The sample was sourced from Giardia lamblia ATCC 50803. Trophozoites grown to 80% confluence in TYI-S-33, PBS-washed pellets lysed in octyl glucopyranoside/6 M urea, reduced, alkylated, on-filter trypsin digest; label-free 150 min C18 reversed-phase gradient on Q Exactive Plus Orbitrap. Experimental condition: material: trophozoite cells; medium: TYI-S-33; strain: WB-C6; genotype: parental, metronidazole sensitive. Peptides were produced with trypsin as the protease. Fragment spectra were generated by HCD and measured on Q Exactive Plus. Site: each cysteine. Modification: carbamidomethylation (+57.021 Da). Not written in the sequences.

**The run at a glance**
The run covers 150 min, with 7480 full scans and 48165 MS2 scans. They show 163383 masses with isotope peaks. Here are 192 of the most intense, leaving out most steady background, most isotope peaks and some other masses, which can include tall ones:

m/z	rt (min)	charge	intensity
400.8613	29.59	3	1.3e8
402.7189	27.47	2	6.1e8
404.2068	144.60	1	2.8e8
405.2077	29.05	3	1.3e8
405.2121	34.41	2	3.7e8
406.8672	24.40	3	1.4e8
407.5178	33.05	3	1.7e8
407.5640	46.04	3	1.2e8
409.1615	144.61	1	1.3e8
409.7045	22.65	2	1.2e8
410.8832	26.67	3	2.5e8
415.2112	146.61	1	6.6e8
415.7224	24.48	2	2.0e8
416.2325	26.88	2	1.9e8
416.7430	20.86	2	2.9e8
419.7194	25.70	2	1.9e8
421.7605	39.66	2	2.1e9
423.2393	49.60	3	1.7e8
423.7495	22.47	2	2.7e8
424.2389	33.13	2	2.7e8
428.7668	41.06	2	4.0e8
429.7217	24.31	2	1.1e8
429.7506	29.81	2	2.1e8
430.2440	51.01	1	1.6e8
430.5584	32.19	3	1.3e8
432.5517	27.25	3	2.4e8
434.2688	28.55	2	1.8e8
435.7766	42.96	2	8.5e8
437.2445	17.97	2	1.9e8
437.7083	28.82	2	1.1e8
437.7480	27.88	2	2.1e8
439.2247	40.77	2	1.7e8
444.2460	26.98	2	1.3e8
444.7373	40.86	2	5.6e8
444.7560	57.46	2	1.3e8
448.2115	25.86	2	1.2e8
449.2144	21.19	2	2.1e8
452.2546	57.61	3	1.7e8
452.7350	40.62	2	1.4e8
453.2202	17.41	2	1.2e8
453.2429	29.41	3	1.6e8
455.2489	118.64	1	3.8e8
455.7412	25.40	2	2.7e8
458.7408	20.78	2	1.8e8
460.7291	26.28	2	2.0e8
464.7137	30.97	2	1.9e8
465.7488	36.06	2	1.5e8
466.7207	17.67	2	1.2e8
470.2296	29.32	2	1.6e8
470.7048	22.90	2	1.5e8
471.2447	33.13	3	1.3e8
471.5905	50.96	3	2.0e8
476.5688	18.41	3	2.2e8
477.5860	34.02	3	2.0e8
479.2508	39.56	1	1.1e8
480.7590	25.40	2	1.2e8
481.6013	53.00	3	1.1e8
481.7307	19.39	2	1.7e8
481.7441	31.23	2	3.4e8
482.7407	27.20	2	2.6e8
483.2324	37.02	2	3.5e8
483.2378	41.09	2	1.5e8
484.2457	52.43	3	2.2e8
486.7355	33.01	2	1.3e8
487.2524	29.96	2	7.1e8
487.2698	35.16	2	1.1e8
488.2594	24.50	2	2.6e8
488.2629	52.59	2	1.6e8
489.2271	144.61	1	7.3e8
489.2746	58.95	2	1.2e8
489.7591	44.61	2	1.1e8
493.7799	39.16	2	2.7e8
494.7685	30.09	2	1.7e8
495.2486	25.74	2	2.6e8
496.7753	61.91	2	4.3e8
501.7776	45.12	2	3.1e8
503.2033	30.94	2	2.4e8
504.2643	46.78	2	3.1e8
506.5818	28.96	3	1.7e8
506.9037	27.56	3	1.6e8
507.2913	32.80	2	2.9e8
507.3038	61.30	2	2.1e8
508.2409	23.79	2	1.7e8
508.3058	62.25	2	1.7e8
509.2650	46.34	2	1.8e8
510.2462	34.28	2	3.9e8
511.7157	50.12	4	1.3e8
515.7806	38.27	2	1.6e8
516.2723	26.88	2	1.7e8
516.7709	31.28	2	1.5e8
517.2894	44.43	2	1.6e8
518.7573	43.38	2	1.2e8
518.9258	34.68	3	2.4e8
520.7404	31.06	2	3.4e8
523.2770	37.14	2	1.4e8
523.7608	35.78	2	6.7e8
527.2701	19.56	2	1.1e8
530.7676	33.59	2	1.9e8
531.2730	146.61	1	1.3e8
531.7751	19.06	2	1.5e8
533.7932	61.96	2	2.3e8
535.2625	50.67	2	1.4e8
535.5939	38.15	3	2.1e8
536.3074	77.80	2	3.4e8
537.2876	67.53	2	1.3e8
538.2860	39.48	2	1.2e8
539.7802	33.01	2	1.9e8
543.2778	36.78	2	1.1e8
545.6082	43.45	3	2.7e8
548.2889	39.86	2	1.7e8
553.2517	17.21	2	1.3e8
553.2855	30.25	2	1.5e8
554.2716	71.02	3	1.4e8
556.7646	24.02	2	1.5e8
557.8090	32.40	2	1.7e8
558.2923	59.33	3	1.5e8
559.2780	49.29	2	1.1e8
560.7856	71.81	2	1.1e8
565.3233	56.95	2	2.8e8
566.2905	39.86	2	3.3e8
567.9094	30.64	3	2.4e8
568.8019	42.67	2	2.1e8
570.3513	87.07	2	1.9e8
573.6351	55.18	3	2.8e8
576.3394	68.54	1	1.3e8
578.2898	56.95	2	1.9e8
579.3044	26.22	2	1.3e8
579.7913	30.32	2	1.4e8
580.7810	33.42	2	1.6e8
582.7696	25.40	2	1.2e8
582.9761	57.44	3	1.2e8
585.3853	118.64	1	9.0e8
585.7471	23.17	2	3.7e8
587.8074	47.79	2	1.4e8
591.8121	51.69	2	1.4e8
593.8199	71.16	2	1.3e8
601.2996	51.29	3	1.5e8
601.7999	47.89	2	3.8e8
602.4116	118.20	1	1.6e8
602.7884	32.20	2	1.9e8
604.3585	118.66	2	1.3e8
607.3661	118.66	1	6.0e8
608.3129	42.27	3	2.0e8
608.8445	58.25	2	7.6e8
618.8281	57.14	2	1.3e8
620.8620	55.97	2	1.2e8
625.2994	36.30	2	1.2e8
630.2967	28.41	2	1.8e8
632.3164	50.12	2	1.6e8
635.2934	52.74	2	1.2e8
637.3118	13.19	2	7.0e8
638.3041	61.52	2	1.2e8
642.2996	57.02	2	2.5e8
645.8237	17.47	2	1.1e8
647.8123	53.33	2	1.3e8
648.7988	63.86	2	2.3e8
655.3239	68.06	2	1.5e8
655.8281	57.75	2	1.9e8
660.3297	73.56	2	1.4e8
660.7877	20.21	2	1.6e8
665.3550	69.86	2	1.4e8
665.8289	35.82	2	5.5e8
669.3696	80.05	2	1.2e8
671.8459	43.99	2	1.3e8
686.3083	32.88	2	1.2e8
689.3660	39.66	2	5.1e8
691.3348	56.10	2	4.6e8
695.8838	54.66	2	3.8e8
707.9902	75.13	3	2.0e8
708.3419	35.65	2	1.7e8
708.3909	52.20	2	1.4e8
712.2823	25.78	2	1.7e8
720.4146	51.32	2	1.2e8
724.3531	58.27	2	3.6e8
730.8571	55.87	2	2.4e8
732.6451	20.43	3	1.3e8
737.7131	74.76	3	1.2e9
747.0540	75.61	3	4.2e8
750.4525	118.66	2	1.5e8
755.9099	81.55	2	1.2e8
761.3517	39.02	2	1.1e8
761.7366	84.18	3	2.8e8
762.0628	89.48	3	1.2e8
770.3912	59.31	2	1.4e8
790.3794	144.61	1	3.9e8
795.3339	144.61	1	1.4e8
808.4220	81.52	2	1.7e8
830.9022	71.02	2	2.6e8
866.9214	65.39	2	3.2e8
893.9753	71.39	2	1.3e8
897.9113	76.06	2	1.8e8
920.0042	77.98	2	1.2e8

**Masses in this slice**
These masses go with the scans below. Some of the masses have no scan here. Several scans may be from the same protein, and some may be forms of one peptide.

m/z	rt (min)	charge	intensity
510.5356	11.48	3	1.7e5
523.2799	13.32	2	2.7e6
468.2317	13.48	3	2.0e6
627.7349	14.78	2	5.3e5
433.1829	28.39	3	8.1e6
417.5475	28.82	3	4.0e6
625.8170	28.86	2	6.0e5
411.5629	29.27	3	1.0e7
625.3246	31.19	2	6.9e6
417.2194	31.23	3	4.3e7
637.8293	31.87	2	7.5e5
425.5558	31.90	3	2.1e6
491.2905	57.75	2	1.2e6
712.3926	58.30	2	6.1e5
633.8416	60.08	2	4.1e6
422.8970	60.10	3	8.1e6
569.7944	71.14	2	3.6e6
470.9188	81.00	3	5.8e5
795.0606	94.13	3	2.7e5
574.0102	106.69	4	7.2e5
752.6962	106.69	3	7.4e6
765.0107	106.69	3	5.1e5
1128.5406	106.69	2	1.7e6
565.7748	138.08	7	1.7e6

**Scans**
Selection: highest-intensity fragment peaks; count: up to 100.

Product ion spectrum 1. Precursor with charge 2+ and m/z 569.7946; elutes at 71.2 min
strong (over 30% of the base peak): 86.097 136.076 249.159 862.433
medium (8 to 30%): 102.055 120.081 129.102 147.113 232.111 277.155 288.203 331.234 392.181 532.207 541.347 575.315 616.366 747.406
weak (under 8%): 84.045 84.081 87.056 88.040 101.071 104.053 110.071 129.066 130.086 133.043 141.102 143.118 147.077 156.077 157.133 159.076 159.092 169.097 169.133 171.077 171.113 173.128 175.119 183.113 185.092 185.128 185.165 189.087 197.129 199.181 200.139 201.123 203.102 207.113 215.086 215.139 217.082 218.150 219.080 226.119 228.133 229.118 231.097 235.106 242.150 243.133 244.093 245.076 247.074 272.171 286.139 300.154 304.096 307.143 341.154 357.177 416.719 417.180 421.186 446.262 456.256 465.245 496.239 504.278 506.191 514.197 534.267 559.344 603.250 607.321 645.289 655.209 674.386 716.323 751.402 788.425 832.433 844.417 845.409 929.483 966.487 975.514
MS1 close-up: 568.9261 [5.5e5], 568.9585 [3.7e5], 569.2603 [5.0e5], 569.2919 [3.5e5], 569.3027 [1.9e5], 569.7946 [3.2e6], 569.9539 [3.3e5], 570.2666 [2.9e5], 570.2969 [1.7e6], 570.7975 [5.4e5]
Peak labels: 84.081 is immonium K-17, 86.097 is immonium L/I, 88.040 is immonium D, 104.053 is immonium M, 129.102 is y1-18, 130.086 is y1-17, 136.076 is immonium Y, 143.118 is int(GL-28), 147.113 is y1, 157.133 is int(IA-28), 171.113 is int(GL), 185.128 is int(IA), 200.139 is y2-18, 201.123 is y2-17, 218.150 is y2, 219.080 is int(DM-28), 229.118 is int(ID), 247.074 is int(DM), 249.159 is a2, 277.155 is b2, 286.139 is int(GLD), 300.154 is int(DIA), 304.096 is int(DMG), 331.234 is y3, 392.181 is b3, 417.180 is int(IDMG), 446.262 is y4, 559.344 is y5, 616.366 is y6, 747.406 is y7, 844.417 is y8-18, 845.409 is y8-17, 862.433 is y8, 975.514 is y9
Potential peptides: {"YIDMGLDIAK": 0.99}
Protein: peptidylprolyl isomerase (GL50803_003643, A8BAF3)

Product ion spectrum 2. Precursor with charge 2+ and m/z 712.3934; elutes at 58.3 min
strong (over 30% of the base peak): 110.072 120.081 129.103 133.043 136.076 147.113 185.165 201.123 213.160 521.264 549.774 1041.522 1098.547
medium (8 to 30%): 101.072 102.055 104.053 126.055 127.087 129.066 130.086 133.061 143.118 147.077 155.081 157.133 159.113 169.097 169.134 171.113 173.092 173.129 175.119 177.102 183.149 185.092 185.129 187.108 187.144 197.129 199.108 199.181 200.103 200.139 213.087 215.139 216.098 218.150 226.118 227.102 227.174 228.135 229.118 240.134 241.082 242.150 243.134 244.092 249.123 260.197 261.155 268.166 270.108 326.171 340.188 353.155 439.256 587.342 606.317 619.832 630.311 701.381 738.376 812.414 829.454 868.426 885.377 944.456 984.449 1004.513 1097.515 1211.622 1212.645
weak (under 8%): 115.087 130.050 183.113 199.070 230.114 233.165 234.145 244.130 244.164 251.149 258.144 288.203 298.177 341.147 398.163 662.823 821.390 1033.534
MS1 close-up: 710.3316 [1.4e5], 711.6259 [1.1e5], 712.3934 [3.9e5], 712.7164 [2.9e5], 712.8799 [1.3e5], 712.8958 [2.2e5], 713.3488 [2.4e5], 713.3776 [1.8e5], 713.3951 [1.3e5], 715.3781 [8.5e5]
Peak labels: 101.072 is immonium Q, 102.055 is immonium E, 129.103 is y1-18, 130.086 is y1-17, 147.113 is y1, 185.165 is a2, 213.160 is b2, 260.197 is y2, 268.166 is int(LGP), 270.108 is int(GPD), 341.147 is int(PDQ), 521.264 is y9^2+, 549.774 is y10^2+, 587.342 is y5, 606.317 is y11^2+, 701.381 is y6, 812.414 is y7-17, 829.454 is y7, 944.456 is y8, 1041.522 is y9, 1098.547 is y10, 1211.622 is y11
Potential peptides: {"LVLGPDQNPETLK": 0.99}
Protein: Myotubularin-like phosphatase (GL50803_00112811, A8BTI9)

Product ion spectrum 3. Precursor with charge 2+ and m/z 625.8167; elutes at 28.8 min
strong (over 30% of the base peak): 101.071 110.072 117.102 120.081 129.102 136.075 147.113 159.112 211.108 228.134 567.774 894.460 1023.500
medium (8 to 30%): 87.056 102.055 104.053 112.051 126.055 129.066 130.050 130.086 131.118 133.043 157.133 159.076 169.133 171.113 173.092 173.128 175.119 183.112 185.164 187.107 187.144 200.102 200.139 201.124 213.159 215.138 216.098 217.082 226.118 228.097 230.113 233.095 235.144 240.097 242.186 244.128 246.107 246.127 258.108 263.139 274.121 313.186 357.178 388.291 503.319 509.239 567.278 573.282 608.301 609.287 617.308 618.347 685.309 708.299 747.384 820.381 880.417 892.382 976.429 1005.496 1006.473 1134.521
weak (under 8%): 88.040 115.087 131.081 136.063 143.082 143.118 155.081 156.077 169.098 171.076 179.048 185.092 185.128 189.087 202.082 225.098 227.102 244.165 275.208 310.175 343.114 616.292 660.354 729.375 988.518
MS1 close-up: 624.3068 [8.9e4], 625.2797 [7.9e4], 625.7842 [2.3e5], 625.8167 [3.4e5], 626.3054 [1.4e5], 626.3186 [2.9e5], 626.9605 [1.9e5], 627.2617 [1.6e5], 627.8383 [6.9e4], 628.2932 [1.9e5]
Peak labels: 88.040 is immonium D, 101.071 is immonium Q, 102.055 is immonium E, 120.081 is immonium F, 129.102 is y1-18, 130.086 is y1-17, 147.113 is y1, 200.139 is a2, 211.108 is b2-17, 228.134 is b2, 275.208 is y2, 357.178 is b3, 388.291 is y3, 503.319 is y4, 567.278 is y9-18^2+, 567.774 is y9-17^2+, 617.308 is precursor-17^2+, 618.347 is y5, 729.375 is y6-18, 747.384 is y6, 894.460 is y7, 976.429 is b8, 1005.496 is y8-18, 1006.473 is y8-17, 1023.500 is y8, 1134.521 is y9-17
Potential peptides: {"VQEFEN[Deamidated]DLKK": 0.99}
Protein: peptidylprolyl isomerase (GL50803_003643, A8BAF3)

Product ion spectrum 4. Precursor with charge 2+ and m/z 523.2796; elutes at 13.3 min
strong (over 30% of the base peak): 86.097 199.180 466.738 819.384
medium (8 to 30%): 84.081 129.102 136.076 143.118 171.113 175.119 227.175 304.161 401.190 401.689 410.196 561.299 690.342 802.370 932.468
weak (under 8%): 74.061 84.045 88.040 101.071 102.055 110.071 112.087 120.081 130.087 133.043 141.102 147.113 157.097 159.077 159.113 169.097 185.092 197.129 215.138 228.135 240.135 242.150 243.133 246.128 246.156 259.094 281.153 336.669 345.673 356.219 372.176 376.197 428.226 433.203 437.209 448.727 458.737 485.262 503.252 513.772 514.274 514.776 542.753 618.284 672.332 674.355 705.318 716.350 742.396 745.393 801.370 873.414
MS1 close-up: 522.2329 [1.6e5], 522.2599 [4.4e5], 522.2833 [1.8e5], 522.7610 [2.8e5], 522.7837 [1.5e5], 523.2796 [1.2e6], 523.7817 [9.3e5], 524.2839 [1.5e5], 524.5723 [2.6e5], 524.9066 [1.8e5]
Peak labels: 84.045 is immonium E-18, 84.081 is immonium K-17, 86.097 is immonium L/I, 102.055 is immonium E, 112.087 is immonium R-17, 175.119 is y1, 199.180 is a2, 215.138 is int(LE-28), 227.175 is b2, 243.133 is int(LE), 259.094 is int(EE), 281.153 is y4^2+, 304.161 is y2, 336.669 is y5-18^2+, 345.673 is y5^2+, 356.219 is b3, 372.176 is int(LEE), 401.190 is y6-18^2+, 410.196 is y6^2+, 433.203 is y3, 466.738 is y7^2+, 485.262 is b4, 514.274 is precursor-18^2+, 514.776 is precursor-18^2+ isotope, 561.299 is y4, 672.332 is y5-18, 690.342 is y5, 742.396 is b6, 801.370 is y6-18, 819.384 is y6, 932.468 is y7
Potential peptides: {"ILEEKEER": 0.99}
Protein: peptidylprolyl isomerase (GL50803_003643, A8BAF3)

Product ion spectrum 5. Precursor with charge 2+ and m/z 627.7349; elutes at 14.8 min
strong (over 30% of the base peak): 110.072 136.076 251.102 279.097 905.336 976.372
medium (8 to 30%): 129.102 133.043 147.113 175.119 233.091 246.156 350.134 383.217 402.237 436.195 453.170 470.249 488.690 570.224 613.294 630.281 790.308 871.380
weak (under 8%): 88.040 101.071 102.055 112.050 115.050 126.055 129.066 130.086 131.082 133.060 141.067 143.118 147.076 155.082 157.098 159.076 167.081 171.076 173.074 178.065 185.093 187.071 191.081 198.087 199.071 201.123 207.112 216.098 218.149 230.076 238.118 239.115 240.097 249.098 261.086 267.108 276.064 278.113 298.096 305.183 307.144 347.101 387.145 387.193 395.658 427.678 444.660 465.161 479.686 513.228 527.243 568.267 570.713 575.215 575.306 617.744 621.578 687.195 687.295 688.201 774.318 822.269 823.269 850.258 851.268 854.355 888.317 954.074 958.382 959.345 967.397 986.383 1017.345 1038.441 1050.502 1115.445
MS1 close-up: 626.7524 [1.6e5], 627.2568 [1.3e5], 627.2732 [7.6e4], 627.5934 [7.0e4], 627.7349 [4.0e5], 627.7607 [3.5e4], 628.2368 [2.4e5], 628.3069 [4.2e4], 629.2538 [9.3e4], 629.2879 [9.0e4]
Peak labels: 88.040 is a1, 110.072 is immonium H, 133.043 is immonium C(cam), 136.076 is immonium Y, 159.076 is int(AD-28), 175.119 is y1, 187.071 is int(AD), 246.156 is y2, 251.102 is a2, 261.086 is b2-18, 276.064 is int(DC), 279.097 is b2, 347.101 is int(ADC), 350.134 is b3, 383.217 is y3, 387.145 is y6-17^2+, 395.658 is y6^2+, 444.660 is y7-17^2+, 453.170 is y7^2+, 465.161 is b4, 470.249 is y4, 479.686 is y8-18^2+, 488.690 is y8^2+, 570.224 is y9^2+, 630.281 is y5, 790.308 is y6, 888.317 is y7-17, 905.336 is y7, 959.345 is y8-17, 976.372 is y8
Potential peptides: {"DYADCCSHAR": 0.99}
Protein: peptidylprolyl isomerase (GL50803_003643, A8BAF3)

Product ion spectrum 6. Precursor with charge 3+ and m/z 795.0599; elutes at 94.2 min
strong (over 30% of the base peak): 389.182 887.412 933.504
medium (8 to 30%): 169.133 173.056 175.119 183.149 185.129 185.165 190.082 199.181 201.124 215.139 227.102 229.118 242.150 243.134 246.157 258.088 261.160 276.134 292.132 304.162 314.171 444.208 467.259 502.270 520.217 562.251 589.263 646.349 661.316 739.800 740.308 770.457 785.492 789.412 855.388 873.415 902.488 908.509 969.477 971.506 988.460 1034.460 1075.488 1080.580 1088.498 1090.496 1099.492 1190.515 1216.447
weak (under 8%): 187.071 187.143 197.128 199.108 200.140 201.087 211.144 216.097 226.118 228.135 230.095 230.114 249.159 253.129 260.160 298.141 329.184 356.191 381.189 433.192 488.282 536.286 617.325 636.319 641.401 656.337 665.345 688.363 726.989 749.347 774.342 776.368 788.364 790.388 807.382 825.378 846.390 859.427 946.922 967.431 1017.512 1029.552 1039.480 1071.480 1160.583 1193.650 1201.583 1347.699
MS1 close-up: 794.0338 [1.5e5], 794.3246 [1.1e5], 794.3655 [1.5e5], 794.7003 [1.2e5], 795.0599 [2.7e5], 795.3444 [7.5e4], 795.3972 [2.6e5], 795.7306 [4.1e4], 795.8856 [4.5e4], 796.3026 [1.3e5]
Peak labels: 175.119 is y1, 304.162 is y2, 444.208 is y7^2+, 467.259 is b8^2+, 562.251 is y4, 641.401 is b6, 661.316 is y5, 807.382 is y13^2+, 887.412 is y7, 933.504 is b8, 988.460 is y8, 1075.488 is y9, 1080.580 is b9, 1190.515 is y10, 1193.650 is b10
Potential peptides: {"KGTQLLEYFIDSTPEVEEER": 0.99}
Protein: peptidylprolyl isomerase (GL50803_003643, A8BAF3)

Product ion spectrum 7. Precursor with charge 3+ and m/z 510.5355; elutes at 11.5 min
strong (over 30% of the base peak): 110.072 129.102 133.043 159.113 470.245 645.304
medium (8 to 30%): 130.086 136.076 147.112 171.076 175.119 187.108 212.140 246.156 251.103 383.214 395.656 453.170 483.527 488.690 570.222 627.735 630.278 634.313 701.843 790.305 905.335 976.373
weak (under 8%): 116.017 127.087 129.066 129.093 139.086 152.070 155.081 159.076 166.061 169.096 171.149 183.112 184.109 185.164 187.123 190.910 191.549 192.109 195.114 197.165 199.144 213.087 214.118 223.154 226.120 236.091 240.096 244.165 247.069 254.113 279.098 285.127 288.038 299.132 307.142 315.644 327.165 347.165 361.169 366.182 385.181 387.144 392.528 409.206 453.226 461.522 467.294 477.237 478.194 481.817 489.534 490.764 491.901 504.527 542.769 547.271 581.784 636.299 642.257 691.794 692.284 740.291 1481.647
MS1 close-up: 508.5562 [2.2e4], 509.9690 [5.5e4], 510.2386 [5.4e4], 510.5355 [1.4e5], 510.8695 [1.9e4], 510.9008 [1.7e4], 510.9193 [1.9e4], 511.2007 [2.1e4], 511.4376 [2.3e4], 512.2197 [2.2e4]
Against scan 5, this peptide measures about 275.13 Da heavier. Shared peaks include that scan's y5, y6, y6^2+, y7, y7^2+, y8, y8^2+ and y9^2+. Shifted by that mass: scan 5's b4 to 740.291 (b6 here).
Peak labels: 110.072 is immonium H, 133.043 is immonium C(cam), 136.076 is immonium Y, 175.119 is y1, 192.109 is y3^2+, 212.140 is b2-64, 246.156 is y2, 315.644 is y5^2+, 327.165 is b3-64, 383.214 is y3, 387.144 is y6-17^2+, 395.656 is y6^2+, 453.170 is y7^2+, 461.522 is y11^3+, 470.245 is y4, 488.690 is y8^2+, 504.527 is precursor-18^3+, 570.222 is y9^2+, 627.735 is y10^2+, 630.278 is y5, 740.291 is b6, 790.305 is y6, 905.335 is y7, 976.373 is y8
Potential peptides: {"M[Oxidation]KDYADCCSHAR": 0.99}
Protein: peptidylprolyl isomerase (GL50803_003643, A8BAF3)

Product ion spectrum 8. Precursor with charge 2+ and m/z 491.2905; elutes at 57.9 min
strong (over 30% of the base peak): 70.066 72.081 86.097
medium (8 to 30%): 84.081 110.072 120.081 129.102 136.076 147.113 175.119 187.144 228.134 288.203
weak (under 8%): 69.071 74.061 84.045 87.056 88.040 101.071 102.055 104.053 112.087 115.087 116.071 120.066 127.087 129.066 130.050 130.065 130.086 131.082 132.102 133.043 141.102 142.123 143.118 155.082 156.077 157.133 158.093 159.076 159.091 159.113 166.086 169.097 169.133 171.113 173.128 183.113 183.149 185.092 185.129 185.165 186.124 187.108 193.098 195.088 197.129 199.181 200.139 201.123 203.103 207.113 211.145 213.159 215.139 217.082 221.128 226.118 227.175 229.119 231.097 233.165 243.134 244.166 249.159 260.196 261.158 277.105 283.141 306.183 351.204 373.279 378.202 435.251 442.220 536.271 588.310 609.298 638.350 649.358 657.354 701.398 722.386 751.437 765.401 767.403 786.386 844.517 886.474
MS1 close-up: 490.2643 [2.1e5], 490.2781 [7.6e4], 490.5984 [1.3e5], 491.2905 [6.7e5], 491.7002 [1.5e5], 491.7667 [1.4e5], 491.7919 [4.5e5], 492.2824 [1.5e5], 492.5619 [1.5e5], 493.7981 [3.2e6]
Peak labels: 72.081 is immonium V, 84.081 is immonium K-17, 86.097 is immonium L/I, 88.040 is immonium D, 110.072 is immonium H, 129.102 is y1-18, 130.086 is y1-17, 147.113 is y1, 195.088 is b2, 260.196 is y2, 373.279 is y3, 609.298 is b6, 722.386 is b7, 844.517 is y8
Potential peptides: {"HGSIVDLLK": 0.99}
Protein: Ankyrin repeat protein 2 (GL50803_0010703, A8BD42)

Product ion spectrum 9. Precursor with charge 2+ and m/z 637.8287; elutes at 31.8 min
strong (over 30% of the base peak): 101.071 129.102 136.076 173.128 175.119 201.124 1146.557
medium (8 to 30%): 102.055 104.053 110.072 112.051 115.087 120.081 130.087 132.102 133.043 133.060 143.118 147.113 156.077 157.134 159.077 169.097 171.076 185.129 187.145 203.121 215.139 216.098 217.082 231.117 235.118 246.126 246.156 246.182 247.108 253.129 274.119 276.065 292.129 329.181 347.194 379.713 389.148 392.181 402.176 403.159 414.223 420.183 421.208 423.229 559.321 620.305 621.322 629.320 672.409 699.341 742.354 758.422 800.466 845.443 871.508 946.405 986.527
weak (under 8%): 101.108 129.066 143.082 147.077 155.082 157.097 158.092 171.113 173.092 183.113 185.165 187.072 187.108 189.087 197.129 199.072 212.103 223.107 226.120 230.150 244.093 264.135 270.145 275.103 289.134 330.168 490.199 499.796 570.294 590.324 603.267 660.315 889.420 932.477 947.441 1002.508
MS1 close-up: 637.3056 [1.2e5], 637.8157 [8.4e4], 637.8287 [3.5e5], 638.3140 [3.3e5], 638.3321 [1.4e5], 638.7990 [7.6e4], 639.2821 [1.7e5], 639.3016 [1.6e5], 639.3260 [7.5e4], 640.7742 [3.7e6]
Peak labels: 101.071 is immonium Q, 101.108 is a1, 102.055 is immonium E, 133.043 is immonium C(cam), 158.092 is y1-17, 175.119 is y1, 246.156 is y2, 289.134 is b2, 559.321 is y5, 603.267 is b5, 629.320 is precursor-17^2+, 672.409 is y6, 800.466 is y7, 871.508 is y8, 986.527 is y9, 1146.557 is y10
Potential peptides: {"KCDAQIALEAR": 0.99}
Protein: peptidylprolyl isomerase (GL50803_003643, A8BAF3)

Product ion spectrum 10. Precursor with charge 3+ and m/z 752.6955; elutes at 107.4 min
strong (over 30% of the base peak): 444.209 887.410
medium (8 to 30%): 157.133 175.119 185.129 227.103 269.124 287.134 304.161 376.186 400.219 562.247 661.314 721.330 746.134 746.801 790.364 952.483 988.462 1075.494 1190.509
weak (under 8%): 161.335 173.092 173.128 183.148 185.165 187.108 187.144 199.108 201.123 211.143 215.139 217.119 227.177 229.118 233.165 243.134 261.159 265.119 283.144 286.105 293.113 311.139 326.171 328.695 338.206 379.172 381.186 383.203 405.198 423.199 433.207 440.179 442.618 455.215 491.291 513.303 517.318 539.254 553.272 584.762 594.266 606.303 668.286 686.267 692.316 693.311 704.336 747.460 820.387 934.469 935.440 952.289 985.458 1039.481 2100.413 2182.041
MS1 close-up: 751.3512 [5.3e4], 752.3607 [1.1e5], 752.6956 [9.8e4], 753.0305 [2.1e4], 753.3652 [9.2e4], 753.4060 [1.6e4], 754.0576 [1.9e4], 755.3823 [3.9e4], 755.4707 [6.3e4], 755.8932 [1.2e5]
Peak labels: 175.119 is y1, 199.108 is int(TP), 201.123 is int(ID-28), 215.139 is int(LE-28), 227.103 is int(PE), 227.177 is int(LL), 229.118 is int(ID), 233.165 is int(FI-28), 243.134 is int(LE), 261.159 is int(FI), 265.119 is int(EY-28), 269.124 is b3-18, 283.144 is int(YF-28), 287.134 is b3, 293.113 is int(EY), 304.161 is y2, 311.139 is int(YF), 326.171 is int(PEV), 376.186 is int(FID), 400.219 is b4, 433.207 is y3, 440.179 is int(EYF), 444.209 is y7^2+, 455.215 is int(PEVE), 513.303 is b5, 539.254 is int(YFID), 562.247 is y4, 661.314 is y5, 790.364 is y6, 887.410 is y7, 934.469 is b8-18, 935.440 is b8-17, 952.483 is b8, 988.462 is y8, 1075.494 is y9, 1190.509 is y10
Potential peptides: {"GTQLLEYFIDSTPEVEEER picked at isotope +1": 0.99}
Protein: peptidylprolyl isomerase (GL50803_003643, A8BAF3)

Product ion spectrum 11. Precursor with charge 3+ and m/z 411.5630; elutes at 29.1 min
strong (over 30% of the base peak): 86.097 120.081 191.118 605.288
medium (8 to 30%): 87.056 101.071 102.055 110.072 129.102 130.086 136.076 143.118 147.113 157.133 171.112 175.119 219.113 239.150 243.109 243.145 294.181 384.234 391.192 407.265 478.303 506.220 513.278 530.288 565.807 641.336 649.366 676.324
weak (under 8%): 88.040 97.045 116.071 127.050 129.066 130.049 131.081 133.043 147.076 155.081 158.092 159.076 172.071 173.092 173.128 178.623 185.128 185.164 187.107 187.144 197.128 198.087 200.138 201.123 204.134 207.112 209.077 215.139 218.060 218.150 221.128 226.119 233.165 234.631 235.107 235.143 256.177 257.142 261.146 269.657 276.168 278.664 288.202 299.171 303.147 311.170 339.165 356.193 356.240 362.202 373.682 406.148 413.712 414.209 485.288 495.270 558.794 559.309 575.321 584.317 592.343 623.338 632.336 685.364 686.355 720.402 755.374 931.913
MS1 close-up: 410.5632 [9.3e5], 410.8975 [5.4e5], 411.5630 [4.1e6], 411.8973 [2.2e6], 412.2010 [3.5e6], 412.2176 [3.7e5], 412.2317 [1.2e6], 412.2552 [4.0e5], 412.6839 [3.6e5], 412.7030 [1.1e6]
Peak labels: 86.097 is immonium L/I, 87.056 is immonium N, 101.071 is immonium Q, 102.055 is immonium E, 120.081 is b2-17^2+, 129.102 is y1-18, 130.086 is y1-17, 147.113 is y1, 204.134 is y3^2+, 239.150 is b2-17, 243.109 is int(AGN), 256.177 is b2, 257.142 is b4^2+, 276.168 is y2-18, 294.181 is y2, 299.171 is int(NAL), 356.193 is int(GNAL), 356.240 is a3, 384.234 is b3, 407.265 is y3, 413.712 is b8^2+, 414.209 is int(RQE), 478.303 is y4, 495.270 is b4-18, 513.278 is b4, 558.794 is y10-17^2+, 575.321 is y5-17, 584.317 is b5, 592.343 is y5, 632.336 is y6-17, 641.336 is b6, 649.366 is y6, 720.402 is y7, 755.374 is b7
Potential peptides: {"VRQEAGNALFK": 0.99}
Protein: peptidylprolyl isomerase (GL50803_003643, A8BAF3)

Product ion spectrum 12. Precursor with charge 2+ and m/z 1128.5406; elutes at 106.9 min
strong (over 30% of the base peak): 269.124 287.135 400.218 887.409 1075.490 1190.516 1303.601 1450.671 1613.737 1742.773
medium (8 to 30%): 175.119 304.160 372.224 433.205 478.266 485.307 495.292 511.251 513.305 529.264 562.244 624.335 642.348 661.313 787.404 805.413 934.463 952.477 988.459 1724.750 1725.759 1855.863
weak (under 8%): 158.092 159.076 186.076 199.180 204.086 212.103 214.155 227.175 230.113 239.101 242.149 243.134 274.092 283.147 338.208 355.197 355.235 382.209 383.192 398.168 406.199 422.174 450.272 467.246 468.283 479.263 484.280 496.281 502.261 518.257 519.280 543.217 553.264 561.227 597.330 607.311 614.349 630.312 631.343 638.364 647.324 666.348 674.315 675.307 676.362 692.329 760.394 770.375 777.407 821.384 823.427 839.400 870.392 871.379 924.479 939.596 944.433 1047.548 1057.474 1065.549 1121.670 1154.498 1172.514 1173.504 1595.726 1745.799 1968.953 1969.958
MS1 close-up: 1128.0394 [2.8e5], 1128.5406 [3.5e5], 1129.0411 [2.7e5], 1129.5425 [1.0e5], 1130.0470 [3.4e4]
Peak labels: 158.092 is y1-17, 159.076 is b2, 175.119 is y1, 199.180 is int(LL-28), 212.103 is int(TQ-18), 214.155 is int(QL-28), 227.175 is int(LL), 230.113 is int(TQ), 242.149 is int(QL), 243.134 is int(LE), 269.124 is b3-18, 287.135 is b3, 304.160 is y2, 355.235 is int(QLL), 372.224 is a4, 382.209 is b4-18, 383.192 is b4-17, 400.218 is b4, 406.199 is int(LEY), 433.205 is y3, 485.307 is a5, 495.292 is b5-18, 496.281 is b5-17, 513.305 is b5, 519.280 is int(LLEY), 553.264 is int(LEYF), 562.244 is y4, 614.349 is a6, 624.335 is b6-18, 642.348 is b6, 661.313 is y5, 787.404 is b7-18, 805.413 is b7, 870.392 is y7-17, 887.409 is y7, 924.479 is a8, 934.463 is b8-18, 952.477 is b8, 988.459 is y8, 1047.548 is b9-18, 1057.474 is y9-18, 1065.549 is b9, 1075.490 is y9, 1172.514 is y10-18, 1173.504 is y10-17, 1190.516 is y10, 1303.601 is y11, 1450.671 is y12, 1595.726 is y13-18, 1613.737 is y13, 1724.750 is y14-18, 1725.759 is y14-17, 1742.773 is y14, 1855.863 is y15, 1968.953 is y16, 1969.958 is y16 isotope
Potential peptides: {"GTQLLEYFIDSTPEVEEER picked at isotope +1": 0.99}
Protein: peptidylprolyl isomerase (GL50803_003643, A8BAF3)

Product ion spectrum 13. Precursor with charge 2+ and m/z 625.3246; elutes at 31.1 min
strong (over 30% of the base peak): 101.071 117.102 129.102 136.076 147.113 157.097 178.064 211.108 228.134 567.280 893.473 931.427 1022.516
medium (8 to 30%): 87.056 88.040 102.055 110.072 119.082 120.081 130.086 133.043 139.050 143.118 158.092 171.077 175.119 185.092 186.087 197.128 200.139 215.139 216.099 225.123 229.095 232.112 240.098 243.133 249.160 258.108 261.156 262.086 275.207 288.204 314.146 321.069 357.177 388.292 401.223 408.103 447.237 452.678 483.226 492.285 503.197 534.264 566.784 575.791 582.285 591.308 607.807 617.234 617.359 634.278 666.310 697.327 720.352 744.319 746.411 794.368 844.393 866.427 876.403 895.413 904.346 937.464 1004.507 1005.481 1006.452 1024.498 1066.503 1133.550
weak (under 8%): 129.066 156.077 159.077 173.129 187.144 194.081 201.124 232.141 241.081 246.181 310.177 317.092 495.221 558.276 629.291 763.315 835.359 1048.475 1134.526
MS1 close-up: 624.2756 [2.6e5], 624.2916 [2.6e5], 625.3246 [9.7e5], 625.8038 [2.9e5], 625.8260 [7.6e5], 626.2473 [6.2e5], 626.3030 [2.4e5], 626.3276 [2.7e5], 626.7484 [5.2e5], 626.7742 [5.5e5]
Compared with scan 3, the neutral mass is about 0.98 Da lighter. The peaks in common include that scan's b2, b3, y1, y2 and y3. Shifted by that mass: that scan's y5 to 617.359, y6 to 746.411, y7 to 893.473, y8 to 1022.516.
Peak labels: 87.056 is immonium N, 88.040 is immonium D, 101.071 is immonium Q, 102.055 is immonium E, 120.081 is immonium F, 129.102 is y1-18, 130.086 is y1-17, 147.113 is y1, 200.139 is a2, 211.108 is b2-17, 228.134 is b2, 275.207 is y2, 357.177 is b3, 388.292 is y3, 447.237 is y7^2+, 566.784 is y9-18^2+, 567.280 is y9-17^2+, 575.791 is y9^2+, 617.359 is y5, 746.411 is y6, 893.473 is y7, 1004.507 is y8-18, 1005.481 is y8-17, 1022.516 is y8, 1133.550 is y9-17
Potential peptides: {"VQEFENDLKK": 0.99}
Protein: peptidylprolyl isomerase (GL50803_003643, A8BAF3)

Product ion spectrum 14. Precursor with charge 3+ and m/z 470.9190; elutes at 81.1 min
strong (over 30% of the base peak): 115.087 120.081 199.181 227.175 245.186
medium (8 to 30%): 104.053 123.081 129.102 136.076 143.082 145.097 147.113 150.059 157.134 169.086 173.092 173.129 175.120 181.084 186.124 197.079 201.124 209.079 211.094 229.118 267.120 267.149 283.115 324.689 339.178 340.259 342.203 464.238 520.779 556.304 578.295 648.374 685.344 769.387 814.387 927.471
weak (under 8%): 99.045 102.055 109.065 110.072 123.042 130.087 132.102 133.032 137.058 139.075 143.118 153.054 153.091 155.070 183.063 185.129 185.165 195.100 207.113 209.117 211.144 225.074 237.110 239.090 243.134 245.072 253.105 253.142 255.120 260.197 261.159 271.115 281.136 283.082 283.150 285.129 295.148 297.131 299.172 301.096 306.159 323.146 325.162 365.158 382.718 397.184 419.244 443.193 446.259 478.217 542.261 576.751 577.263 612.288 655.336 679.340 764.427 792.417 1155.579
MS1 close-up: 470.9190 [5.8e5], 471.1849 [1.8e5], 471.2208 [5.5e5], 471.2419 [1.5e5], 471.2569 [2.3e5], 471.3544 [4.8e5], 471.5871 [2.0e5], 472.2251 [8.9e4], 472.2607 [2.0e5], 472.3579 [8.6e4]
Peak labels: 102.055 is immonium E, 104.053 is immonium M, 110.072 is immonium H, 115.087 is a2, 143.082 is b2, 175.120 is y1, 306.159 is y2, 419.244 is y3, 464.238 is y7^2+, 520.779 is y8^2+, 556.304 is y4, 578.295 is y9^2+, 685.344 is y5, 814.387 is y6, 927.471 is y7, 1155.579 is y9
Potential peptides: {"AAIDLLEEHLMR": 0.99}
Protein: ABC transporter, ATP-binding protein (GL50803_009741, A8BE70)

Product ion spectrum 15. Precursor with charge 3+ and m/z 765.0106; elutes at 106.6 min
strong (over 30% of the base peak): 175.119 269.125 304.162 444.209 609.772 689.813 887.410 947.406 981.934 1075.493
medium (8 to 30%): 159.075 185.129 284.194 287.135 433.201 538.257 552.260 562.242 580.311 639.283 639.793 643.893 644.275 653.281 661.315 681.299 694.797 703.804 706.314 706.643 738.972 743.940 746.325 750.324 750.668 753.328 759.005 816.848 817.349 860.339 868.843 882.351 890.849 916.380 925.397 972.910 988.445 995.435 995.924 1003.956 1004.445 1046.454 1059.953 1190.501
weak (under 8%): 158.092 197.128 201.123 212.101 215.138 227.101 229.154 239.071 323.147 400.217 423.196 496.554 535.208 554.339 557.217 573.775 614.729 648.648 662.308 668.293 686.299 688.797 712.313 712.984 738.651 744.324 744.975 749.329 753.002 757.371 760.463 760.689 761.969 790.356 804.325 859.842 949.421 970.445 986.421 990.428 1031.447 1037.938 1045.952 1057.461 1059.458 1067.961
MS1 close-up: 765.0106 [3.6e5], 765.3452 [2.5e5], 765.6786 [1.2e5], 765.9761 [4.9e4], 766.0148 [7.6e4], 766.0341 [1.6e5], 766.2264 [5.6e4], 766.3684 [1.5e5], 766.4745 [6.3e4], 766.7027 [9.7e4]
Relative to scan 6, the neutral mass is about 90.15 Da lighter. Shared peaks include scan 6's y2, y4, y5, y7, y7^2+, y8, y9 and y10. Moved by the same mass: scan 6's b9 to 990.428 (b8 here).
Peak labels: 158.092 is y1-17, 159.075 is b2, 175.119 is y1, 227.101 is int(PE), 269.125 is b3-18, 287.135 is b3, 304.162 is y2, 400.217 is b4, 433.201 is y3, 444.209 is y7^2+, 538.257 is y9^2+, 562.242 is y4, 661.315 is y5, 759.005 is precursor-18^3+, 790.356 is y6, 882.351 is y14-17^2+, 887.410 is y7, 890.849 is y14^2+, 947.406 is y15^2+, 970.445 is y8-18, 988.445 is y8, 990.428 is b8, 995.435 is y16-17^2+, 1003.956 is y16^2+, 1057.461 is y9-18, 1059.458 is y17-17^2+, 1059.953 is y17-17^2+ isotope, 1067.961 is y17^2+, 1075.493 is y9, 1190.501 is y10
Potential peptides: {"GTQLLEYFIDSTPEVEEER, carrying a calcium ion in place of two protons (+37.947 Da) at an undetermined site": 0.90}
Protein: peptidylprolyl isomerase (GL50803_003643, A8BAF3)

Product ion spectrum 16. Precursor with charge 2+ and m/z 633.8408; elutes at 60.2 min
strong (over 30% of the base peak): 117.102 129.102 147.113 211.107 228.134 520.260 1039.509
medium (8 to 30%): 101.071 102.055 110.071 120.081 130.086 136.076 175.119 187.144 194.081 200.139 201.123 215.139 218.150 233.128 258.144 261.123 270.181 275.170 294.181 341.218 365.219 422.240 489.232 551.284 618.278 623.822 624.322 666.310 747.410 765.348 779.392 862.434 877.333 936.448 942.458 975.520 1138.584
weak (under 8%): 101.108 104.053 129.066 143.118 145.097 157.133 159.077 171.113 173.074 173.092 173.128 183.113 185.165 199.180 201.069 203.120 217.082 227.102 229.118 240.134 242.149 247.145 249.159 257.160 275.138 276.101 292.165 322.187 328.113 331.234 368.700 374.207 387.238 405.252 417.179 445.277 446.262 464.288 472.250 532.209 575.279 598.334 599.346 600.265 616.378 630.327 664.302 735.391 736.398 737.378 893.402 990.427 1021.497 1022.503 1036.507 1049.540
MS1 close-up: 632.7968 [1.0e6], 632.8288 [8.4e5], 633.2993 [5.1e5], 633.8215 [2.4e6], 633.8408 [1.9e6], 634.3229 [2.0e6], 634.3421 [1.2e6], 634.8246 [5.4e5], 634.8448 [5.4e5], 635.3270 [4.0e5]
Against scan 1, this peptide measures about 128.09 Da heavier. Shared peaks include that scan's y1, y2, y3, y4, y7, y8 and y9. Shifted by that mass: that scan's b2 to 405.252 (b3 here).
Peak labels: 101.108 is a1, 104.053 is immonium M, 129.102 is y1-18, 130.086 is y1-17, 136.076 is immonium Y, 147.113 is y1, 200.139 is y2-18, 201.123 is y2-17, 218.150 is y2, 275.138 is b2-17, 292.165 is b2, 331.234 is y3, 374.207 is y7^2+, 387.238 is b3-18, 405.252 is b3, 446.262 is y4, 599.346 is y6-17, 747.410 is y7, 862.434 is y8, 936.448 is b8, 975.520 is y9, 1049.540 is b9, 1138.584 is y10
Potential peptides: {"KYIDMGLDIAK": 0.99}
Protein: peptidylprolyl isomerase (GL50803_003643, A8BAF3)

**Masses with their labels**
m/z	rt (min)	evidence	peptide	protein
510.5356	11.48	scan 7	M[Oxidation]KDYADCCSHAR	peptidylprolyl isomerase (A8BAF3)
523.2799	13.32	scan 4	ILEEKEER	peptidylprolyl isomerase (A8BAF3)
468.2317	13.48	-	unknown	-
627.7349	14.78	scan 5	DYADCCSHAR	peptidylprolyl isomerase (A8BAF3)
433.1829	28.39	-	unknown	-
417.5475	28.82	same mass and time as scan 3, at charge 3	VQEFEN[Deamidated]DLKK	peptidylprolyl isomerase (A8BAF3)
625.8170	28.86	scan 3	VQEFEN[Deamidated]DLKK	peptidylprolyl isomerase (A8BAF3)
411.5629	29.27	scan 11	VRQEAGNALFK	peptidylprolyl isomerase (A8BAF3)
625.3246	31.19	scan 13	VQEFENDLKK	peptidylprolyl isomerase (A8BAF3)
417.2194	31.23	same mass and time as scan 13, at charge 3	VQEFENDLKK	peptidylprolyl isomerase (A8BAF3)
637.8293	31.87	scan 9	KCDAQIALEAR	peptidylprolyl isomerase (A8BAF3)
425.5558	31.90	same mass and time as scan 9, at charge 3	KCDAQIALEAR	peptidylprolyl isomerase (A8BAF3)
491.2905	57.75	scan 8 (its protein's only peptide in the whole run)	HGSIVDLLK	Ankyrin repeat protein 2 (A8BD42) (rests on one peptide)
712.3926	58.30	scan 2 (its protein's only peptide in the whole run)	LVLGPDQNPETLK	Myotubularin-like phosphatase (A8BTI9) (rests on one peptide)
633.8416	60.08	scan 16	KYIDMGLDIAK	peptidylprolyl isomerase (A8BAF3)
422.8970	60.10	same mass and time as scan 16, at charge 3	KYIDMGLDIAK	peptidylprolyl isomerase (A8BAF3)
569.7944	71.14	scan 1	YIDMGLDIAK	peptidylprolyl isomerase (A8BAF3)
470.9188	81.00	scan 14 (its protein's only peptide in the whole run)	AAIDLLEEHLMR	ABC transporter, ATP-binding protein (A8BE70) (rests on one peptide)
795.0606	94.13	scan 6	KGTQLLEYFIDSTPEVEEER	peptidylprolyl isomerase (A8BAF3)
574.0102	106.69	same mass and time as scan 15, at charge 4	GTQLLEYFIDSTPEVEEER with a calcium ion in place of two protons (+37.947 Da); the site is not settled	peptidylprolyl isomerase (A8BAF3)
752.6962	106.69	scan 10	GTQLLEYFIDSTPEVEEER picked at isotope +1	peptidylprolyl isomerase (A8BAF3)
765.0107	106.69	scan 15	GTQLLEYFIDSTPEVEEER + a calcium ion in place of two protons (+37.947 Da) (site open)	peptidylprolyl isomerase (A8BAF3)
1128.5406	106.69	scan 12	GTQLLEYFIDSTPEVEEER picked at isotope +1	peptidylprolyl isomerase (A8BAF3)
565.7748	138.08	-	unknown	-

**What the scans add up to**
- Scans 1, 3, 4, 5, 6, 7, 9, 10, 11, 12, 13, 15 and 16: 10 peptides of peptidylprolyl isomerase (GL50803_003643, A8BAF3). These scans cover residues 173-183, 196-215, 233-244, 249-256, 286-296 and 304-323 of its 338 residues.